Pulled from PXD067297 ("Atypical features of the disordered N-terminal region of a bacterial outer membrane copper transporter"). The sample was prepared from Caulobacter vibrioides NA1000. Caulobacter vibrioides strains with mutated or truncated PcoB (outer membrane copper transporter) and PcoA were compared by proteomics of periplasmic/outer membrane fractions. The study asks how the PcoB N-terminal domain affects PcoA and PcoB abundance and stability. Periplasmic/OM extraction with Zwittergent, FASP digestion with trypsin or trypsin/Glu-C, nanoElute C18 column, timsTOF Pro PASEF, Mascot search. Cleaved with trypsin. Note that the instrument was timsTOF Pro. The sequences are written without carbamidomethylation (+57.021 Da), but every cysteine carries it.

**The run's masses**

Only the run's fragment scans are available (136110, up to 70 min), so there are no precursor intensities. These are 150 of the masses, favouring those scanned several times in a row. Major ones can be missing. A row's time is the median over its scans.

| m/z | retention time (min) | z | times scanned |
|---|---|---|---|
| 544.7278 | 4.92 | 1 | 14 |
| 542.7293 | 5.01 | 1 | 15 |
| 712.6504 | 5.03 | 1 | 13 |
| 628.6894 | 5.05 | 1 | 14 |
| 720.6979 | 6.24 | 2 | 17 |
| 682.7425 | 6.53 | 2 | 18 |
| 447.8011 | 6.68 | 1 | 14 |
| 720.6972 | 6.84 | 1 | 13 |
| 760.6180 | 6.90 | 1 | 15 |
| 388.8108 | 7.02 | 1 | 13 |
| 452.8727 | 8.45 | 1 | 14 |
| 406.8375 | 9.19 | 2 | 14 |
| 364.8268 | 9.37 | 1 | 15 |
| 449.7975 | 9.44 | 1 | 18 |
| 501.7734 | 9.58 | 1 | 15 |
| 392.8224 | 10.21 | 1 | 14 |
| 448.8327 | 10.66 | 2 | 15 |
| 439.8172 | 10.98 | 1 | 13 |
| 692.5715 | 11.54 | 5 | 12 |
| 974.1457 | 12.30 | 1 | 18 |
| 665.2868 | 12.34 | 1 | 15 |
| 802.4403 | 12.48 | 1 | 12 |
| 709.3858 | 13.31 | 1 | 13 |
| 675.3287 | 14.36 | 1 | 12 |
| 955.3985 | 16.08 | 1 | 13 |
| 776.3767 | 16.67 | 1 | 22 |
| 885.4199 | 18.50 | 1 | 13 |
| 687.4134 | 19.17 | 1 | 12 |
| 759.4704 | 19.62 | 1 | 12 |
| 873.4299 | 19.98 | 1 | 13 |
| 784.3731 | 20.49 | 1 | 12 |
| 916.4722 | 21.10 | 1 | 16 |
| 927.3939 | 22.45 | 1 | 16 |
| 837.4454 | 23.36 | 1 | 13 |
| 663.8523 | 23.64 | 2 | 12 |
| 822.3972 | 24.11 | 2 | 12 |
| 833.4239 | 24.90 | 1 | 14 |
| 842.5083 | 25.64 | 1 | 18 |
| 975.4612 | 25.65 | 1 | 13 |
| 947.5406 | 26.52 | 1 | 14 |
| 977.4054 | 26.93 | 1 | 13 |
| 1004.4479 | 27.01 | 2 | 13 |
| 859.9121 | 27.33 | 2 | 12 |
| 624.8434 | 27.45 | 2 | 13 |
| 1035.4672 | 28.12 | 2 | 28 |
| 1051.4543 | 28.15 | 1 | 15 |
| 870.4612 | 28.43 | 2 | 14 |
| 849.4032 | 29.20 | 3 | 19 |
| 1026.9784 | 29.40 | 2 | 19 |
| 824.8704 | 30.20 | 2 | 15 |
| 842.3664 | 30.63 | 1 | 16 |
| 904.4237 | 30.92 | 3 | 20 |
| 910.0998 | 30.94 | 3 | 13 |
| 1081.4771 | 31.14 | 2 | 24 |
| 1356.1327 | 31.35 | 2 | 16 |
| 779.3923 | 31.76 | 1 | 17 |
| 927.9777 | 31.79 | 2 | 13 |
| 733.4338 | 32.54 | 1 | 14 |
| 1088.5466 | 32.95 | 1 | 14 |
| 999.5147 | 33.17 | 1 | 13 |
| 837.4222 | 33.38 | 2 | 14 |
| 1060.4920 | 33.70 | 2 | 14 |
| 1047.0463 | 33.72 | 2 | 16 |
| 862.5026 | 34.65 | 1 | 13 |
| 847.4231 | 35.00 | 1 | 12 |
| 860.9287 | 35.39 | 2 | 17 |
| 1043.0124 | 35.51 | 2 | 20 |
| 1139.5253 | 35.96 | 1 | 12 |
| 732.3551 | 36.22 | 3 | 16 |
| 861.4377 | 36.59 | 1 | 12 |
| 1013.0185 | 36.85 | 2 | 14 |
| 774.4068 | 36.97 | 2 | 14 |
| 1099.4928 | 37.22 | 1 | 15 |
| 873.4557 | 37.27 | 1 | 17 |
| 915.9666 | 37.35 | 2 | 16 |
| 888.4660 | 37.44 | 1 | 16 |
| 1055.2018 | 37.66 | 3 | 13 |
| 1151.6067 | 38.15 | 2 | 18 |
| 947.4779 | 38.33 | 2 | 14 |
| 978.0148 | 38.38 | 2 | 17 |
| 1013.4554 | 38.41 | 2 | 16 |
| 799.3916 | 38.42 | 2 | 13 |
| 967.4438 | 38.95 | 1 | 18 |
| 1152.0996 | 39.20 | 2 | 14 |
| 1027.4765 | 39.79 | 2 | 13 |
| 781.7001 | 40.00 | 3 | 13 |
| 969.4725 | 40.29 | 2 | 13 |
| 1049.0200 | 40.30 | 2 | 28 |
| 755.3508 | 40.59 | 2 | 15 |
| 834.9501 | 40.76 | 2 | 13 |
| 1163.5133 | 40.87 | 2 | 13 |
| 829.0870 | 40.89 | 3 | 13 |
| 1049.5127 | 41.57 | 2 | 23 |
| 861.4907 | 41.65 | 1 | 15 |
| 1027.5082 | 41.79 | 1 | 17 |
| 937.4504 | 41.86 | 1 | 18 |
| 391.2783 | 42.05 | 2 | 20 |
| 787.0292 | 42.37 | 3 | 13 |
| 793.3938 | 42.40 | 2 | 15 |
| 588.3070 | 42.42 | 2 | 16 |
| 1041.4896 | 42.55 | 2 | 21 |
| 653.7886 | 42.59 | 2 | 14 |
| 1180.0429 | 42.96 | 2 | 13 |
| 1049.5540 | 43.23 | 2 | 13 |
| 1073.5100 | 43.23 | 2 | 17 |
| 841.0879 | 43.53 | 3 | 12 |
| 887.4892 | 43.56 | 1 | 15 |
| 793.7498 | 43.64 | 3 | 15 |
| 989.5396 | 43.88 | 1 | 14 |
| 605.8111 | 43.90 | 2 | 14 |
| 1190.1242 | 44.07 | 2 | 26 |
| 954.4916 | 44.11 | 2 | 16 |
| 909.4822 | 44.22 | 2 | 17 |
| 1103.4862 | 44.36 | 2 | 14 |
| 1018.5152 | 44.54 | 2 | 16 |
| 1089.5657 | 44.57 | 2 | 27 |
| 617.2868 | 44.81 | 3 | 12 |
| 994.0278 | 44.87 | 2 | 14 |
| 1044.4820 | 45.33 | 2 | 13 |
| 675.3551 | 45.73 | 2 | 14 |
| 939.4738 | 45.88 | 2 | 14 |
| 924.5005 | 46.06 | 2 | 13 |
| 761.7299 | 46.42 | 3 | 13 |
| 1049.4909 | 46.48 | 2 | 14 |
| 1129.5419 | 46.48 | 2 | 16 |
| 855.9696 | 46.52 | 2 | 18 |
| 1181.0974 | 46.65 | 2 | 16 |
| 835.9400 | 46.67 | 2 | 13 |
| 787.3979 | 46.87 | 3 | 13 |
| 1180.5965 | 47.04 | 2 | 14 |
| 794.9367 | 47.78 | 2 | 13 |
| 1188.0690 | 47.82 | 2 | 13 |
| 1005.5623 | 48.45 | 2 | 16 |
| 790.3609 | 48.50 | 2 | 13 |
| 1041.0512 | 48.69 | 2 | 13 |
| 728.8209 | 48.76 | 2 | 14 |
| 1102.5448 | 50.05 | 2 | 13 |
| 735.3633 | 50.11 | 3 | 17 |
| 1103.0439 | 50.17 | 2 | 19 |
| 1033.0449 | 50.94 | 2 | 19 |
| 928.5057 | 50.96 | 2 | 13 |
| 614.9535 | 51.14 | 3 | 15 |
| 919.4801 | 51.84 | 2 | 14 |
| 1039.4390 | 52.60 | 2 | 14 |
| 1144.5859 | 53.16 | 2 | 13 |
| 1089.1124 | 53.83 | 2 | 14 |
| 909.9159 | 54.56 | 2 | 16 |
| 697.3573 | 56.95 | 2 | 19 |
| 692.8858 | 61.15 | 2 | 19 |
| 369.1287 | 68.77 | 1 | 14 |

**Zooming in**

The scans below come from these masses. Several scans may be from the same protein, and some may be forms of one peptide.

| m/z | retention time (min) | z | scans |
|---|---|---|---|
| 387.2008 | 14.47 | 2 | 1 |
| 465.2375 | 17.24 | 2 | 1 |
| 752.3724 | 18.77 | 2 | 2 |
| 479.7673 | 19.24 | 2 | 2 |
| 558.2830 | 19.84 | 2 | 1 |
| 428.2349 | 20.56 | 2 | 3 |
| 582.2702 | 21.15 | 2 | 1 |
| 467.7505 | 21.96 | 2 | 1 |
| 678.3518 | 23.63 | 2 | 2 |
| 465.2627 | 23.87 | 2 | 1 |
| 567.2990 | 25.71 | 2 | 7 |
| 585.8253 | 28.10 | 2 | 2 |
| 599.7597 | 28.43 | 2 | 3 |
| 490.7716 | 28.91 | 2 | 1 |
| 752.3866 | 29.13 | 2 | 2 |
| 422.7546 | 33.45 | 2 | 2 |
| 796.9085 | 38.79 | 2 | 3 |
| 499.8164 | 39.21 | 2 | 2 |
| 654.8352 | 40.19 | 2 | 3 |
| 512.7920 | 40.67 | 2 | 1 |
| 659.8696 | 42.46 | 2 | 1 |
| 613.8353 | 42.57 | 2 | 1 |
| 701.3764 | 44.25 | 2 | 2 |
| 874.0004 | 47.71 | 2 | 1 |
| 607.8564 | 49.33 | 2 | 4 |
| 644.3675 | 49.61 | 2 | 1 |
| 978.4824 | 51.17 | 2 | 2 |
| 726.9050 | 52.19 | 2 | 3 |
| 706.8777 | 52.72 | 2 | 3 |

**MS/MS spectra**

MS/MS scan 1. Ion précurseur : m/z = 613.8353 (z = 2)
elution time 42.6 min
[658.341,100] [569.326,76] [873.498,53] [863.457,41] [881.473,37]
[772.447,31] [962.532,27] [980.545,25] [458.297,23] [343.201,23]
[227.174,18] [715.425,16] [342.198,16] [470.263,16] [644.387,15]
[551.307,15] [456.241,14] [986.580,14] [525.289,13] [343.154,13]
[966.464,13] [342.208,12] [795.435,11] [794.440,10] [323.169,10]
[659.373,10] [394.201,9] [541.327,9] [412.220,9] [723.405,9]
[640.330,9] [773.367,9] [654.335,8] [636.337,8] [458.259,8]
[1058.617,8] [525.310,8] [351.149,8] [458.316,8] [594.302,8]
Labelled peaks: y7 658.34, b2 227.17, b3 342.20, b5 569.33, b7 723.41, b8 794.44, b9 881.47, b10 980.55, y7-18 640.33, b9-18 863.46, b10-18 962.53, PGASV internal 412.22
Matches:
* LLDVQPGASVLD 98%
From: 16S rRNA m5C methyltransferase RsmB (rsmB, A0A0H3C582)

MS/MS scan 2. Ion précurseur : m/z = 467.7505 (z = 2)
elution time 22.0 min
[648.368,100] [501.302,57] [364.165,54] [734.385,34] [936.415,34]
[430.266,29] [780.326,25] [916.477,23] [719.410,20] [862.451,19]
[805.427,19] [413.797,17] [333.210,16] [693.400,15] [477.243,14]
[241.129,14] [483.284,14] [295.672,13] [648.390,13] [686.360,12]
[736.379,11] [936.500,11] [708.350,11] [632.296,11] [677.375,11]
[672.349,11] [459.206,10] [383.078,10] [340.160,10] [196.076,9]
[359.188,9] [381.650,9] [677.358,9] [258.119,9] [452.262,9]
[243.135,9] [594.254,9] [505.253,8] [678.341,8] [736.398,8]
Labelled peaks: y3 333.21, y4 430.27, y5 501.30, y6 648.37, y7 719.41, y5-18 483.28
Matches:
* GGTAFAPVSK 99%
From: ATP-binding protein Uup (uup, Q45978)

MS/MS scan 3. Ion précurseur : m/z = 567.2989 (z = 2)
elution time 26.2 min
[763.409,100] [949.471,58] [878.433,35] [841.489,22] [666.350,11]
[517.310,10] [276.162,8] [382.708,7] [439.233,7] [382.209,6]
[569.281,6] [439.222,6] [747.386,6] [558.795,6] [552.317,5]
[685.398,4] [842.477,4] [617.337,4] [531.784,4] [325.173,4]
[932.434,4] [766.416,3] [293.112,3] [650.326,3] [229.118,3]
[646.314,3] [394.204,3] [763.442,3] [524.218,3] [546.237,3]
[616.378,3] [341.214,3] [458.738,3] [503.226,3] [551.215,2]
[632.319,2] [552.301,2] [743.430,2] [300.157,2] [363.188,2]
Labelled peaks: y2 276.16, y3 439.23, y4 552.32, y5 666.35, y6 763.41, y6^2 382.21, y7 878.43, y8 949.47, y9^2 531.78, y5-17^2 325.17, y8-17 932.43, precursor-17^2 558.80, LAD internal 300.16
Matches:
* ALADPNLYTR 99%
From: ATP-binding protein Uup (uup, Q45978)

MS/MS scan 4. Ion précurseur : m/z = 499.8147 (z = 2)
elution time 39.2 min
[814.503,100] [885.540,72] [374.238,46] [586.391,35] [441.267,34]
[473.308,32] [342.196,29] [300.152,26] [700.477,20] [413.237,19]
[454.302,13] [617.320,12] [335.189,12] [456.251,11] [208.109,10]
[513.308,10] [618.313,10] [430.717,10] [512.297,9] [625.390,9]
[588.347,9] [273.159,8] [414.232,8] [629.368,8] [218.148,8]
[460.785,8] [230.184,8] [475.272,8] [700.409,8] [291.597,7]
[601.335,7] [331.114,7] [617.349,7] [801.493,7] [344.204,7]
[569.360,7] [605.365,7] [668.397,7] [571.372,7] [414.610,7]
Labelled peaks: y3 374.24, y4 473.31, y5 586.39, y7 814.50, y8 885.54, b3 300.15, b4 413.24, b6 625.39, y5-17 569.36, DLLV internal 441.27
Matches:
* LADLLVINK 99%
From: Putative GTPase CC_2483 (CC_2483, P37895)

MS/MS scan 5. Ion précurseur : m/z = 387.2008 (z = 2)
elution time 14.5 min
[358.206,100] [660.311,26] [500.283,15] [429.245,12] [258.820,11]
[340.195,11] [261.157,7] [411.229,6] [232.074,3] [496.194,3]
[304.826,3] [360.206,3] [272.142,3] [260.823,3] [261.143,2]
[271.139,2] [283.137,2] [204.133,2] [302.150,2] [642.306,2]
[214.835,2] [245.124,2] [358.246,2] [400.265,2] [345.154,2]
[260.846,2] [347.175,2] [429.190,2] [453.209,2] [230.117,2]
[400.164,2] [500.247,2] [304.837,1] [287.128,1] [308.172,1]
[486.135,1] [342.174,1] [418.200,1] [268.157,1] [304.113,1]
Labelled peaks: y2 204.13, y3 261.16, y4 358.21, y5 429.25, y6 500.28, y7 660.31, b3 345.15, y4-18 340.20, CA internal 232.07, APGG internal 283.14, CAAP internal 400.16
Matches:
* LCAAPGGK 99%
From: 16S rRNA m5C methyltransferase RsmB (rsmB, A0A0H3C582)

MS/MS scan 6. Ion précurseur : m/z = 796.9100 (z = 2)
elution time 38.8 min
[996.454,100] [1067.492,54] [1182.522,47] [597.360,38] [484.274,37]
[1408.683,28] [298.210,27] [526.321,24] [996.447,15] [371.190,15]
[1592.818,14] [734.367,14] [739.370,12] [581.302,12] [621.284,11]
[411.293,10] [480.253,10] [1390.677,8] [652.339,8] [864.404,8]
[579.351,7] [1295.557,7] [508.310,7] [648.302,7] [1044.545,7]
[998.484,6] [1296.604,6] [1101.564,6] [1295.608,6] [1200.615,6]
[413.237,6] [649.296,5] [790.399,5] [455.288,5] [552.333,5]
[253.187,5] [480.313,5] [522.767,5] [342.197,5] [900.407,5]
Labelled peaks: y4 480.25, y5 581.30, y6 652.34, y7 739.37, y9 996.45, y10 1067.49, y11 1182.52, y12 1295.61, y12^2 648.30, y13 1408.68, b3 298.21, b4 411.29, b5 526.32, b6 597.36, y13-18 1390.68, b5-18 508.31, b6-18 579.35, LLDA internal 413.24, ILLD internal 455.29, y12 13C 1296.60
Matches:
* AILLDAPCSATGTFR 99%
From: 16S rRNA m5C methyltransferase RsmB (rsmB, A0A0H3C582)

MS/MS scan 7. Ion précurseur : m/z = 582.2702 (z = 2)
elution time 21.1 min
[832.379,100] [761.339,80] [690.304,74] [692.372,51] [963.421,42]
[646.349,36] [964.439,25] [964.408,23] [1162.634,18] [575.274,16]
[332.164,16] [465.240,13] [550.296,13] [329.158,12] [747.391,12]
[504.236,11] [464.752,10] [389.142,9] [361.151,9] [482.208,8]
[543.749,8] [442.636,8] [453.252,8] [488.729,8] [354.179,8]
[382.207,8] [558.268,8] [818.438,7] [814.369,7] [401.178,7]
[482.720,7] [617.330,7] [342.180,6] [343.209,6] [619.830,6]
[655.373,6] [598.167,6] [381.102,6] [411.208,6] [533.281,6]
Labelled peaks: y4 504.24, y5 575.27, y6 690.30, y7 761.34, y8 832.38, y9 963.42, y9^2 482.21, b3 332.16, y8-18 814.37
Matches:
* SIMAADAEEAR 99%
From: ATP-binding protein Uup (uup, Q45978)

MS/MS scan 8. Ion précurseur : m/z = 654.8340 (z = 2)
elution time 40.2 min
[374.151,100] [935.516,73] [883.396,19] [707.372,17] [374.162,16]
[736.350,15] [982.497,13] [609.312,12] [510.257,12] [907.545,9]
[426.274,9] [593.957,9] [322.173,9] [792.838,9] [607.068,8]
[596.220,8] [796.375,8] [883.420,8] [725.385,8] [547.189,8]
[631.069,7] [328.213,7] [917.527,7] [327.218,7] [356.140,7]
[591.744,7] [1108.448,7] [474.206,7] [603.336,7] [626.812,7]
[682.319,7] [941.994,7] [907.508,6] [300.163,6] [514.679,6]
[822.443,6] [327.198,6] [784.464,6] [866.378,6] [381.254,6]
Labelled peaks: none made
Matches: no reliable match

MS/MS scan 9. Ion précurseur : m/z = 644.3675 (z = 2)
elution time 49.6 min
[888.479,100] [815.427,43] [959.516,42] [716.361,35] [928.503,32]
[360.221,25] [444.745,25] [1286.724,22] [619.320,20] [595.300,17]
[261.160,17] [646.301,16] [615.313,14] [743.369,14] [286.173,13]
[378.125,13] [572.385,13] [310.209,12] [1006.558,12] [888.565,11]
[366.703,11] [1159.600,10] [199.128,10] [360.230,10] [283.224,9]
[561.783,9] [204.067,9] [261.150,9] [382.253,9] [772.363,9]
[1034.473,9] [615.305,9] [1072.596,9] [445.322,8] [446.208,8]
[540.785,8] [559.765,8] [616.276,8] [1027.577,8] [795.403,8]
Labelled peaks: y5 615.31, y6 716.36, y7 815.43, y8 928.50, y9 1027.58, b2 261.16, b3 360.23, b5 572.39
Matches:
* LFVIVTDDPLR 99%
From: Nucleoside 2-deoxyribosyltransferase (CCNA_02201, A0A0H3CBF8)

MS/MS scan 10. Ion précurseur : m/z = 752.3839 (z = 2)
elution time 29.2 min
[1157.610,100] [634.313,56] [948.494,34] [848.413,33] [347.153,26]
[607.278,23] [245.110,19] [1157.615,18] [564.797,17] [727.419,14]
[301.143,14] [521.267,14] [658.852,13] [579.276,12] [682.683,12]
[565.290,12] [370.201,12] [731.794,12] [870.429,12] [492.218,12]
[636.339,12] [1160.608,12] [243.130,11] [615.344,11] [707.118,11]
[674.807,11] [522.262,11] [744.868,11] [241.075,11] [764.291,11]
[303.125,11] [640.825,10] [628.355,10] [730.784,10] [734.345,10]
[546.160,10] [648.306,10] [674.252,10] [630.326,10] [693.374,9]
Labelled peaks: y6 634.31, y8 848.41, y11 1157.62, b4 347.15, y10-17^2 522.26
Matches:
* TSGTPLVDVSSGVER 60%
* something unlisted 40%
From: N-(5'-phosphoribosyl)anthranilate isomerase (trpF, P12289), if the peptide is right

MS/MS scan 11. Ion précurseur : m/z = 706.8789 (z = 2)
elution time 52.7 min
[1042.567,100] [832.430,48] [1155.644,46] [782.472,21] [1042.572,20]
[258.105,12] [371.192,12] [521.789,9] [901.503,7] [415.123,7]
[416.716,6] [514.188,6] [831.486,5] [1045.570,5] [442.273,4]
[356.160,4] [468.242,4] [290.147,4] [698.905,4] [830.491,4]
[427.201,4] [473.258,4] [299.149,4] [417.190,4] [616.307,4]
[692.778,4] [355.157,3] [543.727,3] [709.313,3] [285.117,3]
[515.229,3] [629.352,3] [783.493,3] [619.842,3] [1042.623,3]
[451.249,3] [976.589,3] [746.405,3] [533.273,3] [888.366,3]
Labelled peaks: y2 290.15, y7 832.43, y7^2 416.72, y8^2 473.26, y9 1042.57, y9^2 521.79, y10 1155.64, b3 258.11, b4 371.19, b5 468.24, y4-17 533.27
Matches:
* DAALPLPNALFDR 90%
From: Methyltransferase (CCNA_00554, A0A0H3C5R0)

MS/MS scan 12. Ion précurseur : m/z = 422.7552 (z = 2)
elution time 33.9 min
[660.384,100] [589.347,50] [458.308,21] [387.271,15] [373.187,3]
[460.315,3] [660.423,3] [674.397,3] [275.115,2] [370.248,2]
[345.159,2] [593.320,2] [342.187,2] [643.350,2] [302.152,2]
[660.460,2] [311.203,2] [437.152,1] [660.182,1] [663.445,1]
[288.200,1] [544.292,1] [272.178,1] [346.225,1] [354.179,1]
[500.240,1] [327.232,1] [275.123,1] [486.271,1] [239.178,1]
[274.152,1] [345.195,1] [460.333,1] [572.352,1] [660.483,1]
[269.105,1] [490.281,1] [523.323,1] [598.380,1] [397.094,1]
Labelled peaks: y2 288.20, y3 387.27, y4 458.31, y5 589.35, y6 660.38, y3-17 370.25, MAV internal 302.15, AMAV internal 373.19
Matches:
* ALAMAVLR 99%
From: 16S rRNA m5C methyltransferase RsmB (rsmB, A0A0H3C582)

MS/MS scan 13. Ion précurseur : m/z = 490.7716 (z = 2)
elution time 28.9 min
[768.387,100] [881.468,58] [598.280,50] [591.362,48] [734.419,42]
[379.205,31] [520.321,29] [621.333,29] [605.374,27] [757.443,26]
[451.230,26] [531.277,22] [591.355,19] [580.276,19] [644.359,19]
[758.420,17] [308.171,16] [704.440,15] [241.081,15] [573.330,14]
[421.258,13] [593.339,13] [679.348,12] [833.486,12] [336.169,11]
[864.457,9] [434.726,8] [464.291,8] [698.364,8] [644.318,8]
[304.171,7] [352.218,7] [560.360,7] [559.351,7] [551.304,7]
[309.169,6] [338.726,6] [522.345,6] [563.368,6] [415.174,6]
Labelled peaks: y5 598.28, y7 768.39, y8 881.47, b5 520.32, b6 591.36, b7 704.44, b8 833.49, y5-18 580.28, a6 563.37, AVH internal 308.17, AVHA internal 379.21, HALE internal 451.23
Matches:
* VLAVHALEE 99%
From: Methyltransferase (CCNA_00554, A0A0H3C5R0)

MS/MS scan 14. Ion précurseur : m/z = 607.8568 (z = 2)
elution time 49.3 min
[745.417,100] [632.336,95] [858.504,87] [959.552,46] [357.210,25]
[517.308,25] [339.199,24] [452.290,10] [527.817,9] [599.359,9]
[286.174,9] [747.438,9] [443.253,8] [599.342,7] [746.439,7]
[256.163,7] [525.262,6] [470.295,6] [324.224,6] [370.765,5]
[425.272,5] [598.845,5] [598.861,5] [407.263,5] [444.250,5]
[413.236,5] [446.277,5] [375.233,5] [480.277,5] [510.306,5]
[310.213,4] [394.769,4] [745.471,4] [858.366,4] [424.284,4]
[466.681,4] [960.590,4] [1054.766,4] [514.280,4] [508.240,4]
Labelled peaks: y3 375.23, y4 446.28, y5 517.31, y6 632.34, y7 745.42, y8 858.50, y9 959.55, y9^2 480.28, b3 256.16, b4 357.21, b5 470.30, y10-18^2 527.82, b4-18 339.20, b5-18 452.29, precursor-18^2 598.86, precursor-17^2 599.34, ALT internal 286.17, LIDA internal 413.24
Matches:
* AALTLIDAALSR 99%
From: 16S rRNA m5C methyltransferase RsmB (rsmB, A0A0H3C582)

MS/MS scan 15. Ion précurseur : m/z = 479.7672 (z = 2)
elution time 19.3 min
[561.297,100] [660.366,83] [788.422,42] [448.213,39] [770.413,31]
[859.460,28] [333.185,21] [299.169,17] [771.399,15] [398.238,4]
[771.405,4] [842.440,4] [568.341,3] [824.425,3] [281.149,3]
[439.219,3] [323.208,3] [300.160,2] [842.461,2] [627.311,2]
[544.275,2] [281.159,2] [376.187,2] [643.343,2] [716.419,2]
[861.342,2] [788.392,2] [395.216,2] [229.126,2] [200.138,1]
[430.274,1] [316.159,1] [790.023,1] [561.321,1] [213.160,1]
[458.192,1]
Labelled peaks: y3 333.19, y4 448.21, y5 561.30, y5^2 281.15, y6 660.37, y7 788.42, y8 859.46, b3 299.17, b4 398.24, y2-17 229.13, y3-17 316.16, y5-17 544.28, y6-17 643.34, y7-18 770.41, y7-17 771.40, y8-17 842.44, b3-18 281.16, VI internal 213.16
Matches:
* VAQVIDSAR 99%
From: ATP-dependent Clp protease adapter protein ClpS (clpS, B8GZM8)

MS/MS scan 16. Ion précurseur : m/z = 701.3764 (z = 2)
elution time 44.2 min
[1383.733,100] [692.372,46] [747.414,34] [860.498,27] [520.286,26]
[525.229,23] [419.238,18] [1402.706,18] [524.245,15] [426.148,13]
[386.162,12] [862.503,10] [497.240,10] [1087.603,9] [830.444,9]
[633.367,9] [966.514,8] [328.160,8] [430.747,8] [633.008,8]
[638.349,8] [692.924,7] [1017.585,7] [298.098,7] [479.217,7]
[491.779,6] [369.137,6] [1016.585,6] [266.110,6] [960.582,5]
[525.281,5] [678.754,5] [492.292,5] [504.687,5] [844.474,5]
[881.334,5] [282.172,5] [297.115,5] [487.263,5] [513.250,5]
Labelled peaks: y3 419.24, y4 520.29, y5 633.37, y6 747.41, y7 860.50, y7^2 430.75, y9 1016.59, b4 386.16, b3-18 297.12, b3-17 298.10, b4-17 369.14, b6-18 524.25, b6-17 525.23, precursor-18^2 692.37, y9 13C 1017.59
Matches:
* QADAGVINLTPFR 99%
From: Nucleoside 2-deoxyribosyltransferase (CCNA_02201, A0A0H3CBF8)

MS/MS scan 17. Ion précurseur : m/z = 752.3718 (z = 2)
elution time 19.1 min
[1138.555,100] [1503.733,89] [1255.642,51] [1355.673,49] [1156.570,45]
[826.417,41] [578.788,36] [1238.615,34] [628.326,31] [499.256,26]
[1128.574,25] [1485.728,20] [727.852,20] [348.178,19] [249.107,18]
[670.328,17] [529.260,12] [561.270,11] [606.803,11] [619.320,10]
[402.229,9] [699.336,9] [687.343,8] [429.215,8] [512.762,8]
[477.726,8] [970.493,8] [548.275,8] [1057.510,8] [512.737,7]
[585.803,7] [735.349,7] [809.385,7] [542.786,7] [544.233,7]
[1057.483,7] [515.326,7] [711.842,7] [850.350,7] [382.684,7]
Labelled peaks: y2 249.11, y3 348.18, b5 499.26, b7 670.33, b9 826.42, b12 1057.51, b12^2 529.26, b13 1156.57, b13^2 578.79, b14 1255.64, b14^2 628.33, b9-17 809.39, b13-18 1138.56, b14-17 1238.62, b14-18^2 619.32, a13 1128.57, precursor 1503.73
Matches:
* KQGGQGNGVGSSVVTE 90%
From: ATP-dependent Clp protease adapter protein ClpS (clpS, B8GZM8)

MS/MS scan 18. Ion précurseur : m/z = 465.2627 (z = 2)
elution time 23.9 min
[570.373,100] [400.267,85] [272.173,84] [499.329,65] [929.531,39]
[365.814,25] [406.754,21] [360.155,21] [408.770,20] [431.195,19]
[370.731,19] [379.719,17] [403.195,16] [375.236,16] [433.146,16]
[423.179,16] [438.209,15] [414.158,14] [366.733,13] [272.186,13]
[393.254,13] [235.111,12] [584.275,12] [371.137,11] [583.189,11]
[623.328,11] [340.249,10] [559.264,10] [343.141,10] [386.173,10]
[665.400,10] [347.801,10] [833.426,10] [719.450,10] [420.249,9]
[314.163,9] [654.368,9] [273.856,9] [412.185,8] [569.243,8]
Labelled peaks: y2 272.17, y3 400.27, y4 499.33, y5 570.37, b3 360.16, b4 431.20, b4-17 414.16
Matches:
* (-17.03)-QTFAVKPR 98%
From: Methyltransferase (CCNA_00554, A0A0H3C5R0)

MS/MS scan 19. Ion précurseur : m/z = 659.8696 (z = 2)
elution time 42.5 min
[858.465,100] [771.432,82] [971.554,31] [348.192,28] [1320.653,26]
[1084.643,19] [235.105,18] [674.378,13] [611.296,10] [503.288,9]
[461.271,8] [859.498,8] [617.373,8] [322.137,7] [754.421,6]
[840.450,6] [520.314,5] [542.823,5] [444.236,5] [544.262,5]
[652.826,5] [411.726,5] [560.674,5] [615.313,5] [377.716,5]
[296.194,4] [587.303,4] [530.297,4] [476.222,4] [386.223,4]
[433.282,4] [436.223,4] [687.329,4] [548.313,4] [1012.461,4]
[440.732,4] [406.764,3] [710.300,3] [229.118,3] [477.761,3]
Labelled peaks: y5 617.37, y6 674.38, y7 771.43, y7^2 386.22, y8 858.47, y9 971.55, y10 1084.64, y10^2 542.82, b2 235.11, b3 348.19, b4 461.27, b5 548.31, y7-17 754.42, y7-17^2 377.72, y8-18 840.45, y9-17^2 477.76, b5-18 530.30, a4 433.28, a5 520.31, VE internal 229.12
Matches:
* YALLSPGTLVER 99%
From: DUF4139 domain-containing protein (CCNA_01089, A0A0H3C7A5)

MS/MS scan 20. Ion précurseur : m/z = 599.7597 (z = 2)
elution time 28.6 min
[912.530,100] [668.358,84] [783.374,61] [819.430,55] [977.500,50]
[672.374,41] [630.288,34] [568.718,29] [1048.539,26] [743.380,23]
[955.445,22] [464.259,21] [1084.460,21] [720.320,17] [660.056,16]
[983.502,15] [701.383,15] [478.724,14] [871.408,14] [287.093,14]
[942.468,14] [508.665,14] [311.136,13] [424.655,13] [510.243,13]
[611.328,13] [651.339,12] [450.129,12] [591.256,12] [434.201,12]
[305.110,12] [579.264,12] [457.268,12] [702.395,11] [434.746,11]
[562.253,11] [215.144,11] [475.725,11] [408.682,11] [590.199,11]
Labelled peaks: y4 464.26, y5 611.33, y6 668.36, y7 783.37, y9-18^2 475.73, precursor-17^2 591.26
Matches:
* DDGQDGFFAAR 90%
From: 16S rRNA m5C methyltransferase RsmB (rsmB, A0A0H3C582)

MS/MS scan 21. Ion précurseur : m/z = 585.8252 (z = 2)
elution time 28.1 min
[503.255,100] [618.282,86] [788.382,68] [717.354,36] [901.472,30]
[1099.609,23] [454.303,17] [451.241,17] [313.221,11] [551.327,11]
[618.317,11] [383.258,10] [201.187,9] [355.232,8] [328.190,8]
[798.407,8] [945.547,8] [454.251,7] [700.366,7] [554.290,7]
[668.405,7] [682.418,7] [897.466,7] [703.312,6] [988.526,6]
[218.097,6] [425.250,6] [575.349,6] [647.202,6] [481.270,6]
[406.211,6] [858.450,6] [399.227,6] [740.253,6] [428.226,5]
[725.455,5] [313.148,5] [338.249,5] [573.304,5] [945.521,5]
Labelled peaks: y4 406.21, y5 503.26, y6 618.28, y7 717.35, y8 788.38, y9 901.47, y9^2 451.24, b5 454.30, b7 668.41, AVLA internal 355.23, LAVD internal 399.23
Matches:
* VAVLAVDPSSGR 99%
From: Putative GTPase CC_2483 (CC_2483, P37895)

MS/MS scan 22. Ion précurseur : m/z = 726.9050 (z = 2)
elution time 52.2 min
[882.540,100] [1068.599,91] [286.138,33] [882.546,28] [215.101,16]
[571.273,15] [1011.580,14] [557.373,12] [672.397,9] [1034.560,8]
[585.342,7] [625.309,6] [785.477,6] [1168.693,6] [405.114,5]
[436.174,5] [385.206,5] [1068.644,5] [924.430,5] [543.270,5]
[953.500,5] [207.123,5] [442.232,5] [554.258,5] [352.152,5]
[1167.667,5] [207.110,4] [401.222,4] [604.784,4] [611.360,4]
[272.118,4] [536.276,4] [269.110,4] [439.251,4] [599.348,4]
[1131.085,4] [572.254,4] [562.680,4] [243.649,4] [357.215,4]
Labelled peaks: y5 557.37, y6 672.40, y7 785.48, y8 882.54, y9 1011.58, y10 1068.60, y11 1167.67, b2 215.10, b3 286.14, b4 385.21, b5 442.23, b6 571.27, PLDL internal 439.25
Matches:
* DVAVGEPLDLVIGR 99%
From: DUF4139 domain-containing protein (CCNA_01089, A0A0H3C7A5)

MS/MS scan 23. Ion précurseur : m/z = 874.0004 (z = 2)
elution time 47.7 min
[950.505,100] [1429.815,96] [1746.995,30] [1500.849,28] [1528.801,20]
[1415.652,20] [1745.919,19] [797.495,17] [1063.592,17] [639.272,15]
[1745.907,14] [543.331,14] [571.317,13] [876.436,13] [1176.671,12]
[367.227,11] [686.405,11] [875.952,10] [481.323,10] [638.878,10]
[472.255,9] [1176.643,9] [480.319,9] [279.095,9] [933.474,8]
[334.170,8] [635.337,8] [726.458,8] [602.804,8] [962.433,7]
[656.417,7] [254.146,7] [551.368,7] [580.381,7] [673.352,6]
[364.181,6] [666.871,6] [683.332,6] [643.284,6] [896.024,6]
Labelled peaks: y10 950.51, y11 1063.59, y12 1176.67, y15 1429.82, y16 1500.85, b5 472.26, b6 571.32, b8 797.50, y10-17 933.47, a6 543.33, precursor 1747.00, PGVLL internal 480.32
Matches:
* VFAPGVLLPSPAGPTPAR 90%
From: Methyltransferase (CCNA_00554, A0A0H3C5R0)

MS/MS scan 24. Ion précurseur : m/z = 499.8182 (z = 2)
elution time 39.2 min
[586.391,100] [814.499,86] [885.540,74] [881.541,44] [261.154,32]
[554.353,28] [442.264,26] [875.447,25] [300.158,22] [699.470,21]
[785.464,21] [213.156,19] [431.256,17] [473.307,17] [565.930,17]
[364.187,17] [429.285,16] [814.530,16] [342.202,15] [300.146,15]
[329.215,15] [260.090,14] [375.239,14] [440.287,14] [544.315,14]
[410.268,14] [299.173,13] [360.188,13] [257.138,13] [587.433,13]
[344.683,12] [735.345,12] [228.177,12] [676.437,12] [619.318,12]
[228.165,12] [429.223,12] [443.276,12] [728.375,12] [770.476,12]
The same precursor as scan 4 and at about the same time. Recurring here: scan 4's b3, y4, y5, y7 and y8.
Labelled peaks: y2 261.15, y4 473.31, y5 586.39, y6 699.47, y7 814.50, y8 885.54, y8^2 443.28, b3 300.16, DLL internal 342.20, LVIN internal 440.29
Matches:
* LADLLVINK 99%
From: Putative GTPase CC_2483 (CC_2483, P37895)

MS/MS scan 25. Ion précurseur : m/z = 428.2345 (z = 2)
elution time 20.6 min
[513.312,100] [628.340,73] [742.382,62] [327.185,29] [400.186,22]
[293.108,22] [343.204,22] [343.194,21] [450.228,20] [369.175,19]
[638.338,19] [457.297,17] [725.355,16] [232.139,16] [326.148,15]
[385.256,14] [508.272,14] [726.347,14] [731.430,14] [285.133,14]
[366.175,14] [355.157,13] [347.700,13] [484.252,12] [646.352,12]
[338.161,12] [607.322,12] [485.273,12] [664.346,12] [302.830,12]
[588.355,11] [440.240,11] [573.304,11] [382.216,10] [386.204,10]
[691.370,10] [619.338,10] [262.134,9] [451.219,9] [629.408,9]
Labelled peaks: y3 343.20, y5 513.31, y6 628.34, y7 742.38, b4 400.19, y7-17 725.36
Matches:
* LNDGLPAR 99%
From: 16S rRNA m5C methyltransferase RsmB (rsmB, A0A0H3C582)

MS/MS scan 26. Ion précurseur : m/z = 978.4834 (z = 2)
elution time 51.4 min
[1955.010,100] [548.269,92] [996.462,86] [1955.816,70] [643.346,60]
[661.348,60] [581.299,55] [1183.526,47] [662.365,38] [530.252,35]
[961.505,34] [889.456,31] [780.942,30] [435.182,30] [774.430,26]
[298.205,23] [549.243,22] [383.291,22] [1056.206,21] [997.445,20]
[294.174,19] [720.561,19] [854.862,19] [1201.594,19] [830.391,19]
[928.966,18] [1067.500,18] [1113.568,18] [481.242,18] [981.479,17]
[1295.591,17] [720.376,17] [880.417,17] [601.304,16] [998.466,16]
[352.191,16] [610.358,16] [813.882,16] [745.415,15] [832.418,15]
Compared with scan 6, this peptide measures about 363.15 Da heavier. Shared peaks include that scan's y5 and y12. Shifted by that mass: that scan's b3 to 661.35 (b6 here), b4 to 774.43 (b7 here), b5 to 889.46 (b8 here).
Labelled peaks: y5 581.30, y12 1295.59, b4 435.18, b5 548.27, b6 661.35, b7 774.43, b8 889.46, b5-18 530.25, b6-18 643.35
Matches:
* TFDAILLDAPCSATGTFR 90%
From: 16S rRNA m5C methyltransferase RsmB (rsmB, A0A0H3C582)

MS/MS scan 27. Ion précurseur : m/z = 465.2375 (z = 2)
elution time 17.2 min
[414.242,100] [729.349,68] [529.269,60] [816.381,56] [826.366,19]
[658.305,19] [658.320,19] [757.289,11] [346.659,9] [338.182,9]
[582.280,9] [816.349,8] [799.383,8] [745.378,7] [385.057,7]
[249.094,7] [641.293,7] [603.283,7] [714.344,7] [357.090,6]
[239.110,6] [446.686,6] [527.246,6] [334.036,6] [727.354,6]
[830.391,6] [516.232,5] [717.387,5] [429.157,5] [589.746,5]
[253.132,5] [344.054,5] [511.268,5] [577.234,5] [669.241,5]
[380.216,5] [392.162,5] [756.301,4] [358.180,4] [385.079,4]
Labelled peaks: y4 414.24, y5 529.27, y6 658.32, y7 729.35, y8 816.38, b5 516.23, y5-18 511.27, y6-17 641.29
Matches:
* LSAEDPAAR 99%
From: Dipeptide epimerase (CCNA_03211, A0A0H3CB18)

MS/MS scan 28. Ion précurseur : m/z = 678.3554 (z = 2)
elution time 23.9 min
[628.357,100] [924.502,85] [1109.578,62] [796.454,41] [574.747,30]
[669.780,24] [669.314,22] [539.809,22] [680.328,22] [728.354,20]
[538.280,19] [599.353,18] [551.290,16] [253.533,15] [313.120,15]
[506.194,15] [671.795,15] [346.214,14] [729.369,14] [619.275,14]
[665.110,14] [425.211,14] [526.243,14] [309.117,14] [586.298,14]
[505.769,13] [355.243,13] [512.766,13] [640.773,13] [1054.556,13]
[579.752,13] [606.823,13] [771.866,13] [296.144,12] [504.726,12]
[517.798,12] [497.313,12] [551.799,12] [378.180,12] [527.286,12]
Labelled peaks: y7 728.35, b3 355.24, b5 497.31, b6 628.36, b8 796.45, b9 924.50, b11 1109.58, PAQQ internal 425.21
Matches:
* RVVAAMPAQQGVE 99%
From: Methyltransferase (CCNA_00554, A0A0H3C5R0)

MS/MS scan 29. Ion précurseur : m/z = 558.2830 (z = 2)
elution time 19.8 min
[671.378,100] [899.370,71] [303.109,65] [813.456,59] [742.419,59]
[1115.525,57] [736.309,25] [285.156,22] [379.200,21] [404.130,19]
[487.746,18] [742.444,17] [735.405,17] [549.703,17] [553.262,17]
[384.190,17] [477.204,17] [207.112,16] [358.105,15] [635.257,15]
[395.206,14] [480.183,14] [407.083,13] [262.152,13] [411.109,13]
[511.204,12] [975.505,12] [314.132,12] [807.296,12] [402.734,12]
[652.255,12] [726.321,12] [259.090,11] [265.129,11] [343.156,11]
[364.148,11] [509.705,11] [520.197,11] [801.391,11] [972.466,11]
Labelled peaks: y7 671.38, y8 742.42, y9 813.46, b3 303.11, PSGAA internal 384.19
Matches:
* AACAALPSGAAR 60%
* something unlisted 40%
From: Dipeptide epimerase (CCNA_03211, A0A0H3CB18), if the peptide is right

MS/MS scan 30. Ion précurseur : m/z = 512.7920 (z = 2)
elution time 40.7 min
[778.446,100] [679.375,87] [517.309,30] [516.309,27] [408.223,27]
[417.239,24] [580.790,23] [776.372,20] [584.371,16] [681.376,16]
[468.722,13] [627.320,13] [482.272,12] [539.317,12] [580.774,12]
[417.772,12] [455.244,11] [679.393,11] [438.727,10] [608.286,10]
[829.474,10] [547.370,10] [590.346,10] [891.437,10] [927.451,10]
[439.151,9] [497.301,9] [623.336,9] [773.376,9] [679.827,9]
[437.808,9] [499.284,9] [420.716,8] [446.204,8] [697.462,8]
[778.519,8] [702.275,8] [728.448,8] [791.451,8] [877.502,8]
Labelled peaks: y3 417.24, y4 516.31, y5 679.38, y6 778.45, y7 877.50, y4-17 499.28
Matches:
* FVVYVLER 99%
From: ATP-dependent Clp protease adapter protein ClpS (clpS, B8GZM8)

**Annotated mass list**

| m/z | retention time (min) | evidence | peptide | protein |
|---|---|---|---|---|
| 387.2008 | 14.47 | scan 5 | LCAAPGGK | rsmB |
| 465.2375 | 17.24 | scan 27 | LSAEDPAAR | Dipeptide epimerase (A0A0H3CB18) |
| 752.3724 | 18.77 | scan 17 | KQGGQGNGVGSSVVTE | clpS |
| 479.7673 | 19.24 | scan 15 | VAQVIDSAR | clpS |
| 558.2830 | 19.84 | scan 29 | AACAALPSGAAR (uncertain) | Dipeptide epimerase (A0A0H3CB18), if the peptide is right |
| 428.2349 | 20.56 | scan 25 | LNDGLPAR | rsmB |
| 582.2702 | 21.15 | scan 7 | SIMAADAEEAR | uup |
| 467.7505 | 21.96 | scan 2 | GGTAFAPVSK | uup |
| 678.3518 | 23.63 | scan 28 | RVVAAMPAQQGVE | Methyltransferase (A0A0H3C5R0) |
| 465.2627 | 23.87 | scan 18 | (-17.03)-QTFAVKPR | Methyltransferase (A0A0H3C5R0) |
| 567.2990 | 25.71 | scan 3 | ALADPNLYTR | uup |
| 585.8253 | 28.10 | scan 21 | VAVLAVDPSSGR | CC_2483 |
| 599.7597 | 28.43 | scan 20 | DDGQDGFFAAR | rsmB |
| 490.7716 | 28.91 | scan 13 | VLAVHALEE | Methyltransferase (A0A0H3C5R0) |
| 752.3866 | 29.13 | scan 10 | TSGTPLVDVSSGVER (uncertain) | trpF, if the peptide is right |
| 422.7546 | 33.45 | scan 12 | ALAMAVLR | rsmB |
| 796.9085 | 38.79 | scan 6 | AILLDAPCSATGTFR | rsmB |
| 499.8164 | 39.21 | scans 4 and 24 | LADLLVINK | CC_2483 |
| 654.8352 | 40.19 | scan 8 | unlabelled | - |
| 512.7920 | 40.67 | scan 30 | FVVYVLER | clpS |
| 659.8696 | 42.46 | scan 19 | YALLSPGTLVER | DUF4139 domain-containing protein (A0A0H3C7A5) |
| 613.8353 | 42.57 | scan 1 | LLDVQPGASVLD | rsmB |
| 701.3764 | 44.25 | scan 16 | QADAGVINLTPFR | Nucleoside 2-deoxyribosyltransferase (A0A0H3CBF8) |
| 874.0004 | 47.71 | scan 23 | VFAPGVLLPSPAGPTPAR | Methyltransferase (A0A0H3C5R0) |
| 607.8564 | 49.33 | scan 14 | AALTLIDAALSR | rsmB |
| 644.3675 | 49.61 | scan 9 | LFVIVTDDPLR | Nucleoside 2-deoxyribosyltransferase (A0A0H3CBF8) |
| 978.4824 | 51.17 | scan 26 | TFDAILLDAPCSATGTFR | rsmB |
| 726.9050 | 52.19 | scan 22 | DVAVGEPLDLVIGR | DUF4139 domain-containing protein (A0A0H3C7A5) |
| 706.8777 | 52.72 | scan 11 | DAALPLPNALFDR | Methyltransferase (A0A0H3C5R0) |

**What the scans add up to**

- Scans 1, 5, 6, 12, 14, 20, 25 and 26: 8 peptides of 16S rRNA m5C methyltransferase RsmB (rsmB, A0A0H3C582). These scans cover residues 5-12, 14-25, 51-58, 231-250, 300-317 and 415-425 of its 429 residues.
- Scans 2, 3 and 7: 3 peptides of ATP-binding protein Uup (uup, Q45978). These scans cover residues 211-221, 505-514 and 561-570 of its 608 residues.
- Scans 4, 21 and 24: 2 peptides of Putative GTPase CC_2483 (CC_2483, P37895). These scans cover residues 85-96 and 193-201 of its 326 residues.
- Scans 9 and 16: 2 peptides of Nucleoside 2-deoxyribosyltransferase (CCNA_02201, A0A0H3CBF8). These scans cover residues 67-79 and 159-169 of its 186 residues.
- Scans 11, 13, 18, 23 and 28: 5 peptides of Methyltransferase (CCNA_00554, A0A0H3C5R0). These scans cover residues 59-71, 86-107, 213-220 and 228-245 of its 268 residues.
- Scans 15, 17 and 30: 3 peptides of ATP-dependent Clp protease adapter protein ClpS (clpS, B8GZM8). These scans cover residues 5-20, 45-52 and 88-96 of its 109 residues.
- Scans 19 and 22: 2 peptides of DUF4139 domain-containing protein (CCNA_01089, A0A0H3C7A5). These scans cover residues 143-154 and 462-475 of its 563 residues.